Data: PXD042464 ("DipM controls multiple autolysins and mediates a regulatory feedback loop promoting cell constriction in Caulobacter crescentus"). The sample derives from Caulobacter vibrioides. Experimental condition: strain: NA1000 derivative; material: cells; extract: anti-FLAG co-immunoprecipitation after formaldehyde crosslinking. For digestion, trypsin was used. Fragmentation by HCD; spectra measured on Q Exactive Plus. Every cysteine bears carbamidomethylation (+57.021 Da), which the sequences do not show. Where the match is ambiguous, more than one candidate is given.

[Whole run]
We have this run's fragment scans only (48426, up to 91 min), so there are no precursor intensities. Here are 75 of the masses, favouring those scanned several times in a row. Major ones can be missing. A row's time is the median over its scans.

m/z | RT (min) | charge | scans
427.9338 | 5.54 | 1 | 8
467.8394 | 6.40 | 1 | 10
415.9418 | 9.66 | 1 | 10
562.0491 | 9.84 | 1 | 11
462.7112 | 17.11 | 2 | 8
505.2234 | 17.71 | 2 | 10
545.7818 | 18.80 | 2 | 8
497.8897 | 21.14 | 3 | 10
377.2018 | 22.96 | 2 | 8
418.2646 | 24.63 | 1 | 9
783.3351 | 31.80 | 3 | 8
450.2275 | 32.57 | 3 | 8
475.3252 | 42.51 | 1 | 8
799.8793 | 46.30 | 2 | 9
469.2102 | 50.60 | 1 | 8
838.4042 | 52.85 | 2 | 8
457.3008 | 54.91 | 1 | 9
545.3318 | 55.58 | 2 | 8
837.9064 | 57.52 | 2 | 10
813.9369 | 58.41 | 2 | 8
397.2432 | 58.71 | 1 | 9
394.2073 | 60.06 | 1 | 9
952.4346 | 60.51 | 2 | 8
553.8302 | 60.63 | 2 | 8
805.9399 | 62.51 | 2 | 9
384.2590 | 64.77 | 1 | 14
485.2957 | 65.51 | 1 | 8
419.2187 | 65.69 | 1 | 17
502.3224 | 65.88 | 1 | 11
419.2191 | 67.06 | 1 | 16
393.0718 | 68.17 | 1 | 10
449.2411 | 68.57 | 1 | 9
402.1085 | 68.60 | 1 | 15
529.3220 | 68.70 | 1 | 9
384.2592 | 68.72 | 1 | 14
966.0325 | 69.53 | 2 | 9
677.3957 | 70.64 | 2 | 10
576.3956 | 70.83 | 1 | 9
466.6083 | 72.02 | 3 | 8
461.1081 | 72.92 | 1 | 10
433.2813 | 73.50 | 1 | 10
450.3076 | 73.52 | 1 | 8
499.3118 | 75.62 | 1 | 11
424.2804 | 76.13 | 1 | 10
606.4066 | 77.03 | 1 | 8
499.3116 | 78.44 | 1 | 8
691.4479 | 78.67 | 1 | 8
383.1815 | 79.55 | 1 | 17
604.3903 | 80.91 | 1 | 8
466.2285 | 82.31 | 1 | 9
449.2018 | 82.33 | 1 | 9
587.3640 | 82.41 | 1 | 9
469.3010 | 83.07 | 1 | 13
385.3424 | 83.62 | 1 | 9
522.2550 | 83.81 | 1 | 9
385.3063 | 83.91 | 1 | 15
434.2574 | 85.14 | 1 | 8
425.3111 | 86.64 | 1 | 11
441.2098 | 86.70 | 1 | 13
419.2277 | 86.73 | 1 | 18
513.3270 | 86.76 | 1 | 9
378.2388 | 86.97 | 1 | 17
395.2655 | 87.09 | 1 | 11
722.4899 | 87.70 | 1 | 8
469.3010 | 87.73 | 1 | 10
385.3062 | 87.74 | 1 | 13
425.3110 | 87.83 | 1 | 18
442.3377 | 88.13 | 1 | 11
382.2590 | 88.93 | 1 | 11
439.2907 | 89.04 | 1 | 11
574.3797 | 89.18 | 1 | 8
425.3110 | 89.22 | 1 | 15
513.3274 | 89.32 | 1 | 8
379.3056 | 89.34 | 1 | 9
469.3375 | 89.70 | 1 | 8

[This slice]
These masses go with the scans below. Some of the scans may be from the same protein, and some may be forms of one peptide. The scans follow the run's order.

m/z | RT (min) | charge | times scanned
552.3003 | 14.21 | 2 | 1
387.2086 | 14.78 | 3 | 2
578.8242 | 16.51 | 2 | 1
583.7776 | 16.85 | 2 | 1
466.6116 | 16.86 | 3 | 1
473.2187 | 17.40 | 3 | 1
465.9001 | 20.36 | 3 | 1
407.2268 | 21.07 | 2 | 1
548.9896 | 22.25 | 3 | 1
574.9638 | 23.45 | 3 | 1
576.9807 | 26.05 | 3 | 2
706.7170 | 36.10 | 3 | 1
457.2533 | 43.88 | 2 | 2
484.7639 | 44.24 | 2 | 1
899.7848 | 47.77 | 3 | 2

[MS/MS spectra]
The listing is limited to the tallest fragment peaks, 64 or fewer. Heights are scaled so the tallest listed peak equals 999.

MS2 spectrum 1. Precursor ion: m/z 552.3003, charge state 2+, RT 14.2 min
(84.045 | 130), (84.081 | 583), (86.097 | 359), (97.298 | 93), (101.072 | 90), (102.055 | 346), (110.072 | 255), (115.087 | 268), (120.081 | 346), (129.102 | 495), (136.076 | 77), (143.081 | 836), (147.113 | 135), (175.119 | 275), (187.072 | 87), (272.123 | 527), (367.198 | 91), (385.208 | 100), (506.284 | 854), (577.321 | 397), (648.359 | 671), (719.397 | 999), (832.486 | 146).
Top hit: AAELAAAPPHR 99%
Source protein: Membrane-bound aldehyde dehydrogenase, large subunit (CCNA_02352, A0A0H3CA84)
Fragment matches: 84.05 is E-H2O immonium, 86.10 is L/I immonium, 102.06 is E immonium, 110.07 is H immonium, 115.09 is a2, 143.08 is b2, 175.12 is y1, 272.12 is b3, 367.20 is b4-H2O, 385.21 is b4, 506.28 is y4, 577.32 is y5, 648.36 is y6, 719.40 is y7, 832.49 is y8

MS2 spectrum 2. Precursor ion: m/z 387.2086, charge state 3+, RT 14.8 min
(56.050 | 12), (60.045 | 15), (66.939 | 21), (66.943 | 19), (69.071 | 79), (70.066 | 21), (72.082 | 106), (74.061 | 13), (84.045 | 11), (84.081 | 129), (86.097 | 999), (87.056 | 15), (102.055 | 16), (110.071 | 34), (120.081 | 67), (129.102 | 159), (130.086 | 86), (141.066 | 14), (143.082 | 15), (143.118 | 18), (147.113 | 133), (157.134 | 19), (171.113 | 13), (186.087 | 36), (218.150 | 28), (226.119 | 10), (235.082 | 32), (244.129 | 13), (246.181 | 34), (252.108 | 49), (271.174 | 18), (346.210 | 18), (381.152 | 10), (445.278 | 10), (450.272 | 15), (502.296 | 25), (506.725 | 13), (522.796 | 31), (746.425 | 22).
Top hit: SMKPAEALANK 60%
Source protein: Multifunctional fatty acid oxidation complex subunit alpha FadJ (CCNA_00074, A0A0H3C4F3), if the peptide is right
Fragment matches: 60.05 is a1, 70.07 is P immonium, 74.06 is y1++, 84.05 is E-H2O immonium, 84.08 is K-NH3 immonium, 86.10 is L/I immonium, 87.06 is N immonium, 102.06 is E immonium, 129.10 is y1-H2O, 130.09 is y1-NH3, 147.11 is y1, 186.09 is int AN, 244.13 is y2-NH3, 445.28 is y4

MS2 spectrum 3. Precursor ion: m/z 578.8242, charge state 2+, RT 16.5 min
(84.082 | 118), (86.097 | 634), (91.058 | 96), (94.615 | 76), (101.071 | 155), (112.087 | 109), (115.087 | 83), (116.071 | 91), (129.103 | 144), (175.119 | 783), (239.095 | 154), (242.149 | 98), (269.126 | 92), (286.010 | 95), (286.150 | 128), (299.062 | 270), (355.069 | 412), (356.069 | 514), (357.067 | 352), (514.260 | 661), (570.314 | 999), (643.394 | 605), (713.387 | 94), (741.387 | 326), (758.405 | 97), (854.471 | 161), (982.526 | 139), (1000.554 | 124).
Top hit: RLEDAGVIQR 99%
Source protein: Lrp-family transcriptional regulator (CCNA_03281, A0A0H3CCW8)
Fragment matches: 86.10 is L/I immonium, 101.07 is Q immonium, 112.09 is R-NH3 immonium, 175.12 is y1, 242.15 is int IQ, 286.15 is y2-NH3, 514.26 is b4, 570.31 is precursor-NH3++, 643.39 is y6, 713.39 is a7, 741.39 is b7, 758.41 is y7, 854.47 is b8, 982.53 is b9

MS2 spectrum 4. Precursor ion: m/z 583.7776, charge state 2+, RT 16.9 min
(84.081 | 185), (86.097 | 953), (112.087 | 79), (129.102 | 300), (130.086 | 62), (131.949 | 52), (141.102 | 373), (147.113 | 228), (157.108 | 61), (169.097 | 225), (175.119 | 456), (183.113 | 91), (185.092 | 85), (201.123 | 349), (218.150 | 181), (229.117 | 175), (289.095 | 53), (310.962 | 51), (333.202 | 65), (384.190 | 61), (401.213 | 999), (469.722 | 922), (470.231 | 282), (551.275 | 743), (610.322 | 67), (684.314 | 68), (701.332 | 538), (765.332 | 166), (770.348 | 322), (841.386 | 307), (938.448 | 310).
Top hit: IDPACQYTAK 99%
Source protein: Endonuclease (CCNA_00579, A0A0H3C426)
Fragment matches: 84.08 is K-NH3 immonium, 86.10 is L/I immonium, 129.10 is y1-H2O, 130.09 is y1-NH3, 141.10 is int PA-CO, 147.11 is y1, 169.10 is int PA, 201.12 is a2, 218.15 is y2, 229.12 is b2, 289.10 is int CQ, 469.72 is y8++, 610.32 is y5, 770.35 is y6, 841.39 is y7

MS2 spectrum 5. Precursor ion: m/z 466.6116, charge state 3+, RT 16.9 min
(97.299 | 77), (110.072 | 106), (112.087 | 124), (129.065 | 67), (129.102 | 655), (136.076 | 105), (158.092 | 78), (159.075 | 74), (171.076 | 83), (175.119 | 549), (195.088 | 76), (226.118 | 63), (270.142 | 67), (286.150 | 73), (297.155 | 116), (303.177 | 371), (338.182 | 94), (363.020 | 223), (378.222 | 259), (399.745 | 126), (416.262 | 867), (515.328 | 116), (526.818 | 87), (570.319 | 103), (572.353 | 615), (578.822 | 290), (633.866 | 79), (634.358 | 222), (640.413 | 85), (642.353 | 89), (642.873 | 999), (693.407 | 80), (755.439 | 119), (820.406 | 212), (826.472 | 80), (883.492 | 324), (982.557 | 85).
Relative to scan 3, this peptide measures about 241.18 Da heavier. Shared peaks include scan 3's y1. Moved by the same mass: scan 3's b4 to 755.44 (b6 here), b7 to 982.56 (b9 here).
Top hit: IKRLEDAGVIQR 99%
Source protein: Lrp-family transcriptional regulator (CCNA_03281, A0A0H3CCW8)
Fragment matches: 112.09 is R-NH3 immonium, 129.07 is int AG, 158.09 is y1-NH3, 175.12 is y1, 286.15 is y2-NH3, 303.18 is y2, 378.22 is b6++, 416.26 is y3, 515.33 is y4, 570.32 is y10-NH3++, 572.35 is y5, 578.82 is y10++, 633.87 is y11-H2O++, 634.36 is y11-NH3++, 640.41 is b5, 642.87 is y11++, 755.44 is b6, 826.47 is b7, 883.49 is b8, 982.56 is b9

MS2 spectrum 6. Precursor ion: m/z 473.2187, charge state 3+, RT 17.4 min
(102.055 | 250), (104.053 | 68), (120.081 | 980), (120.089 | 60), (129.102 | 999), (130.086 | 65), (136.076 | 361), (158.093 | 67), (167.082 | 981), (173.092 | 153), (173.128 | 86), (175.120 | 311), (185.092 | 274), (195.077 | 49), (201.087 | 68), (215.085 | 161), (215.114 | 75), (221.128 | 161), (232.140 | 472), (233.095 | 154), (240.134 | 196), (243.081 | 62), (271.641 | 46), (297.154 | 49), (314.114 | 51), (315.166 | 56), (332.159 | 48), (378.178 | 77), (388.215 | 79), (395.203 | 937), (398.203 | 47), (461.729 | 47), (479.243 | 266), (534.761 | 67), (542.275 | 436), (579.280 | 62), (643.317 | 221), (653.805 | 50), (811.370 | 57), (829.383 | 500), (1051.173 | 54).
Top hit: EMAEKGETFYGR 99%
Source protein: Multifunctional fatty acid oxidation complex subunit alpha FadJ (CCNA_00074, A0A0H3C4F3)
Fragment matches: 102.06 is a1, 104.05 is M immonium, 120.08 is F immonium, 136.08 is Y immonium, 158.09 is y1-NH3, 173.09 is int AE-CO, 175.12 is y1, 201.09 is int AE, 215.11 is y2-NH3, 232.14 is y2, 233.10 is a2, 243.08 is b2-H2O, 271.64 is y4++, 297.15 is int EKG-H2O, 314.11 is b3-H2O, 315.17 is int EKG, 378.18 is y3-NH3, 395.20 is y3, 479.24 is y8++, 534.76 is y9-H2O++, 542.28 is y4, 579.28 is y10++, 643.32 is y5, 811.37 is y7-H2O, 829.38 is y7

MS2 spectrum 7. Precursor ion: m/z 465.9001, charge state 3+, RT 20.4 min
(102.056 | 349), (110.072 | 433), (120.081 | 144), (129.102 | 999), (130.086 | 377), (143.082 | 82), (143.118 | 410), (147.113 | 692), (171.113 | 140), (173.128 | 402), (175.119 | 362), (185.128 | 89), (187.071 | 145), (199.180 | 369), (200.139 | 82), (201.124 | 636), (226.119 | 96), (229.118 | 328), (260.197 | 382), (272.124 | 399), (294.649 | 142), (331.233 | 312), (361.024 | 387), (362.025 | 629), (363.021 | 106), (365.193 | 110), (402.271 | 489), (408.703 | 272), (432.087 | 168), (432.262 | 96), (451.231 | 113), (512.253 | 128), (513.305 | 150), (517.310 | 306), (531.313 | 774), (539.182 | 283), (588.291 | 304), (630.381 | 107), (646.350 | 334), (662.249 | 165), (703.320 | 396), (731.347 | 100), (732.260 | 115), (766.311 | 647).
Top hit: NLHNDGDVEAALK 99%
Source protein: Membrane-bound aldehyde dehydrogenase, large subunit (CCNA_02352, A0A0H3CA84)
Fragment matches: 102.06 is E immonium, 110.07 is H immonium, 129.10 is y1-H2O, 130.09 is y1-NH3, 147.11 is y1, 200.14 is a2, 260.20 is y2, 272.12 is int GDV, 331.23 is y3, 365.19 is b3, 402.27 is y4, 513.31 is y5-H2O, 531.31 is y5, 630.38 is y6, 766.31 is b7

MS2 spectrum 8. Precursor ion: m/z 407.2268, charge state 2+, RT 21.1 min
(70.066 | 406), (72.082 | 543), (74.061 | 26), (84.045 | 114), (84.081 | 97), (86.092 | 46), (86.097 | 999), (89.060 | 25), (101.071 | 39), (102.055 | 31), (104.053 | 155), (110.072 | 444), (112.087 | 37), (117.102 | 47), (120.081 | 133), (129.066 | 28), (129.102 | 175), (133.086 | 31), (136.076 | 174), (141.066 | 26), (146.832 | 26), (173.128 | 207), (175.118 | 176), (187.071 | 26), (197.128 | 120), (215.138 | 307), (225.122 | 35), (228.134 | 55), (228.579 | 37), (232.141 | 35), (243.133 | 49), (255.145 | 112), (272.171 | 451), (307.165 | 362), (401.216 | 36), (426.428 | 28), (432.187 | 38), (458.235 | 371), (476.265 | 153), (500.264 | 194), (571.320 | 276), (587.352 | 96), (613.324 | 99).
Top hit: ELLGEPR 99%
Source protein: Membrane-bound aldehyde dehydrogenase, large subunit (CCNA_02352, A0A0H3CA84)
Fragment matches: 70.07 is P immonium, 84.05 is E-H2O immonium, 86.10 is L/I immonium, 102.06 is a1, 112.09 is R-NH3 immonium, 175.12 is y1, 187.07 is int GE, 215.14 is a2, 225.12 is b2-H2O, 243.13 is b2, 255.15 is y2-NH3, 272.17 is y2, 401.22 is y3, 458.24 is y4, 571.32 is y5

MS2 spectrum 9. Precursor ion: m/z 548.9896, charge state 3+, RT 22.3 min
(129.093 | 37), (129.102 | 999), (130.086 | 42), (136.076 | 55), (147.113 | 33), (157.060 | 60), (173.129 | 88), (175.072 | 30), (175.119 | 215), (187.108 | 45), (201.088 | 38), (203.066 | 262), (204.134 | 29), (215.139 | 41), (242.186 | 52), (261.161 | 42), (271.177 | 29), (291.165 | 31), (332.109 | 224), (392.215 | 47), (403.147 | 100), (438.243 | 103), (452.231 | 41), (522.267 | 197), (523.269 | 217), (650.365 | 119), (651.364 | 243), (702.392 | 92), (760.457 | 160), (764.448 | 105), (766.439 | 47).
Top hit: IKSDAEIKGVVITSGK 90%
Source protein: Multifunctional fatty acid oxidation complex subunit alpha FadJ (CCNA_00074, A0A0H3C4F3)
Fragment matches: 129.10 is y1-H2O, 130.09 is y1-NH3, 147.11 is y1, 187.11 is y2-NH3, 204.13 is y2, 242.19 is b2, 291.17 is y3, 392.22 is y4, 650.37 is y13-NH3++, 702.39 is y14++, 760.46 is y8, 766.44 is y15++

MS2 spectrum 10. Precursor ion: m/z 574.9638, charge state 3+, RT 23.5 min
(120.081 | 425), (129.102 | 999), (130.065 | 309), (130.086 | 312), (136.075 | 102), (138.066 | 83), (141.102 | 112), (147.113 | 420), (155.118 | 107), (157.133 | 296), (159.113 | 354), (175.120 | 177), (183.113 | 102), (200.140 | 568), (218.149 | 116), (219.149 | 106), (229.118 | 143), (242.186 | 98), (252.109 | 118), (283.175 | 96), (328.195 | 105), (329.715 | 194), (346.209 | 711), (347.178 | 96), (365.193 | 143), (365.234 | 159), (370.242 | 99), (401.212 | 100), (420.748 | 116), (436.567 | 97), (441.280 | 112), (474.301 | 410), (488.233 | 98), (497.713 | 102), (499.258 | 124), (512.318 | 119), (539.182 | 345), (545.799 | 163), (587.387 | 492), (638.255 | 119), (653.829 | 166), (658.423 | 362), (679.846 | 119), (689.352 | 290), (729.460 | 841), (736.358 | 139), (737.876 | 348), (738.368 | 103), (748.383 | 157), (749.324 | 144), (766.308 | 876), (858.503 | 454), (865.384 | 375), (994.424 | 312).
Against scan 7, this peptide measures about 327.19 Da heavier. Shared peaks include scan 7's b3, b7 and y1. Shifted by that mass: that scan's y2 to 587.39 (y6 here), y3 to 658.42 (y7 here), y4 to 729.46 (y8 here), y5 to 858.50 (y9 here).
Top hit: NLHNDGDVEAALKGAAK 99%
Source protein: Membrane-bound aldehyde dehydrogenase, large subunit (CCNA_02352, A0A0H3CA84)
Fragment matches: 129.10 is y1-H2O, 130.09 is y1-NH3, 147.11 is y1, 200.14 is a2, 218.15 is y2, 229.12 is int VE, 242.19 is int LK, 252.11 is int HN, 328.20 is y4-H2O, 329.72 is y7++, 346.21 is y4, 347.18 is b3-H2O, 365.19 is b3, 365.23 is y8++, 370.24 is int ALKG, 420.75 is y9-H2O++, 474.30 is y5, 497.71 is b9++, 499.26 is y15+++, 587.39 is y6, 658.42 is y7, 679.85 is y14++, 729.46 is y8, 748.38 is y15++, 766.31 is b7, 858.50 is y9, 865.38 is b8, 994.42 is b9

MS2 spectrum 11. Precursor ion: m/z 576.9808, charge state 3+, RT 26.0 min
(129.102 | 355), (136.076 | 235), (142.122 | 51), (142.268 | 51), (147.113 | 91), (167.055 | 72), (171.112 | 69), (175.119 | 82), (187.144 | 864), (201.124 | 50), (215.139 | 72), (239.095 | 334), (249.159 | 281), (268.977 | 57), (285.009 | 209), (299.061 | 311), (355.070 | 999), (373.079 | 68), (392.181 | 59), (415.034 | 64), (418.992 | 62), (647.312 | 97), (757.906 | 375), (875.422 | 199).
Top hit: no peptide assigned

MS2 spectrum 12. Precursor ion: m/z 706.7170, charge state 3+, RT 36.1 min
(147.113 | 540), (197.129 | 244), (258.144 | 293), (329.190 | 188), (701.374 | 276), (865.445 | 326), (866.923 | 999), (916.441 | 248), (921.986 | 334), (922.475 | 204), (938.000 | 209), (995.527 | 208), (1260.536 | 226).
Top hit: KDLGDKFEDRPFAPIIEK 90%
Source protein: Multifunctional fatty acid oxidation complex subunit alpha FadJ (CCNA_00074, A0A0H3C4F3)
Fragment matches: 147.11 is y1, 258.14 is y2-H2O, 865.45 is b15++, 916.44 is b8-NH3, 921.99 is b16++, 938.00 is y16++

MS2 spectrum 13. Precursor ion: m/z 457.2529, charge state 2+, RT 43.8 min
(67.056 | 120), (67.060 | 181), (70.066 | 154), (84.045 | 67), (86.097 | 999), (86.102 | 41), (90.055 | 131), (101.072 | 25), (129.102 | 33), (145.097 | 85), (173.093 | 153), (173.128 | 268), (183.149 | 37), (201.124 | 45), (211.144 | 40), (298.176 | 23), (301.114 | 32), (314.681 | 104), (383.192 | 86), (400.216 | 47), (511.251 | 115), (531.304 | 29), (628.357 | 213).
Top hit: SLPIGDQLA 90%
Source protein: Membrane-bound aldehyde dehydrogenase, large subunit (CCNA_02352, A0A0H3CA84)
Fragment matches: 70.07 is P immonium, 84.05 is Q-NH3 immonium, 86.10 is L/I immonium, 90.06 is y1, 101.07 is Q immonium, 173.13 is a2, 183.15 is int LP-CO, 201.12 is b2, 211.14 is int LP, 298.18 is b3, 301.11 is int GDQ, 383.19 is int PIGD, 511.25 is int PIGDQ

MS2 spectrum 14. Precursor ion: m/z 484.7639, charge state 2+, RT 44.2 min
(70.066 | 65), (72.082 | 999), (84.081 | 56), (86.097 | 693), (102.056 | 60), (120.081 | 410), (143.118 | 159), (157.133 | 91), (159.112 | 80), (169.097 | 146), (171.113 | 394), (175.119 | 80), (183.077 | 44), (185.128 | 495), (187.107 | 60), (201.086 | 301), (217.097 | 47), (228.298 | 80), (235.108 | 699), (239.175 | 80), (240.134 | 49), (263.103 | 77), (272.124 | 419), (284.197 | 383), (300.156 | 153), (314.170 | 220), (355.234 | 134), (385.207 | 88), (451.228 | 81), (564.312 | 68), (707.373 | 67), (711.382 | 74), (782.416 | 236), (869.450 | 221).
Top hit: VSAFLFER 99%
Source protein: Formyltetrahydrofolate deformylase (purU, A0A0H3CE68)
Fragment matches: 72.08 is V immonium, 86.10 is L/I immonium, 102.06 is E immonium, 120.08 is F immonium, 159.11 is a2, 169.10 is b2-H2O, 175.12 is y1, 187.11 is b2, 240.13 is b3-H2O, 451.23 is y3, 564.31 is y4, 711.38 is y5, 782.42 is y6, 869.45 is y7

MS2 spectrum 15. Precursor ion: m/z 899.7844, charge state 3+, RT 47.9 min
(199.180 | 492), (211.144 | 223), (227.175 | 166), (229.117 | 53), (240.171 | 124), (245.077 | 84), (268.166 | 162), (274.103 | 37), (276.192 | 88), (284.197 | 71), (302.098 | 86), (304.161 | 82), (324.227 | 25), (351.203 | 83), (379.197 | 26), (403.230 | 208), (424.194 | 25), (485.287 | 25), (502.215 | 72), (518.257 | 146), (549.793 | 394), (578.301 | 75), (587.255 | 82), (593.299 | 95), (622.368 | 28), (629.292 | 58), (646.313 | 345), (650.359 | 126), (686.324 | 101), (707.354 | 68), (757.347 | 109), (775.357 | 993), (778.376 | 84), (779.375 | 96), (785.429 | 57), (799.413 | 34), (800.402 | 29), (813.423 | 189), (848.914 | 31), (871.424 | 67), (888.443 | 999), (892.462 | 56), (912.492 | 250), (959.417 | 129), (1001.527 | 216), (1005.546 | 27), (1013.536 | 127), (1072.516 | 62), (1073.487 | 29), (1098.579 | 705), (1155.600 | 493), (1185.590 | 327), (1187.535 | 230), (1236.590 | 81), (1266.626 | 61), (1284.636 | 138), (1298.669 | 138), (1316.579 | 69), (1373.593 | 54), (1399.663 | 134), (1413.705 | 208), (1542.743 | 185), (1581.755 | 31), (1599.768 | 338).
Top hit: LIGASAHYVTGDLDEGPIIEQDVER 99%
Source protein: Formyltetrahydrofolate deformylase (purU, A0A0H3CE68)
Fragment matches: 199.18 is a2, 211.14 is int PI, 227.18 is b2, 229.12 is int DL, 245.08 is int DE, 268.17 is int GPI, 274.10 is int TGD, 284.20 is b3, 302.10 is int DEG, 304.16 is y2, 324.23 is int PII, 403.23 is y3, 518.26 is y4, 549.79 is y9++, 578.30 is y10++, 593.30 is b12++, 622.37 is a7, 629.29 is y5-NH3, 646.31 is y5, 650.36 is b7, 707.35 is b14++, 757.35 is y6-H2O, 775.36 is y6, 785.43 is a8, 813.42 is b8, 848.91 is b17++, 888.44 is y7, 912.49 is b9, 1001.53 is y8, 1013.54 is b10, 1098.58 is y9, 1155.60 is y10, 1185.59 is b12, 1266.63 is y11-H2O, 1284.64 is y11, 1298.67 is b13, 1399.66 is y12, 1413.71 is b14, 1542.74 is b15, 1581.76 is b16-H2O, 1599.77 is b16

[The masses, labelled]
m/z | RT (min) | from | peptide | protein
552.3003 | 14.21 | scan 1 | AAELAAAPPHR | Membrane-bound aldehyde dehydrogenase, large subunit (A0A0H3CA84)
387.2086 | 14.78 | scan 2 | SMKPAEALANK (uncertain) | Multifunctional fatty acid oxidation complex subunit alpha FadJ (A0A0H3C4F3), if the peptide is right
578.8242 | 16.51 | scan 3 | RLEDAGVIQR | Lrp-family transcriptional regulator (A0A0H3CCW8)
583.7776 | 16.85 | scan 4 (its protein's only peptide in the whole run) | IDPACQYTAK | Endonuclease (A0A0H3C426) (rests on one peptide)
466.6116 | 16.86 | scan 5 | IKRLEDAGVIQR | Lrp-family transcriptional regulator (A0A0H3CCW8)
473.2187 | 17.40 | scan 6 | EMAEKGETFYGR | Multifunctional fatty acid oxidation complex subunit alpha FadJ (A0A0H3C4F3)
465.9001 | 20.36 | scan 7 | NLHNDGDVEAALK | Membrane-bound aldehyde dehydrogenase, large subunit (A0A0H3CA84)
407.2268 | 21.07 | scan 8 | ELLGEPR | Membrane-bound aldehyde dehydrogenase, large subunit (A0A0H3CA84)
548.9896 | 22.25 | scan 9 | IKSDAEIKGVVITSGK | Multifunctional fatty acid oxidation complex subunit alpha FadJ (A0A0H3C4F3)
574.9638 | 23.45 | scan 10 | NLHNDGDVEAALKGAAK | Membrane-bound aldehyde dehydrogenase, large subunit (A0A0H3CA84)
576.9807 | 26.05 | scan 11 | unassigned | -
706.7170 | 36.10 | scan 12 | KDLGDKFEDRPFAPIIEK | Multifunctional fatty acid oxidation complex subunit alpha FadJ (A0A0H3C4F3)
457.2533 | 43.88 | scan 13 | SLPIGDQLA | Membrane-bound aldehyde dehydrogenase, large subunit (A0A0H3CA84)
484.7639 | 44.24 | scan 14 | VSAFLFER | purU
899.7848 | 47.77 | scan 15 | LIGASAHYVTGDLDEGPIIEQDVER | purU

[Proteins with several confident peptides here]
- Scans 1, 7, 8, 10 and 13: 5 peptides of Membrane-bound aldehyde dehydrogenase, large subunit (CCNA_02352, A0A0H3CA84). These scans cover residues 304-331, 539-545 and 716-724 of its 724 residues.
- Scans 3 and 5: 2 peptides of Lrp-family transcriptional regulator (CCNA_03281, A0A0H3CCW8). These scans cover residues 42-53 of its 165 residues.
- Scans 6, 9 and 12: 3 peptides of Multifunctional fatty acid oxidation complex subunit alpha FadJ (CCNA_00074, A0A0H3C4F3). These scans cover residues 43-58, 567-584 and 713-724 of its 733 residues. Scan 2 may belong here too.
- Scans 14 and 15: 2 peptides of Formyltetrahydrofolate deformylase (purU, A0A0H3CE68). These scans cover residues 17-24 and 210-234 of its 280 residues.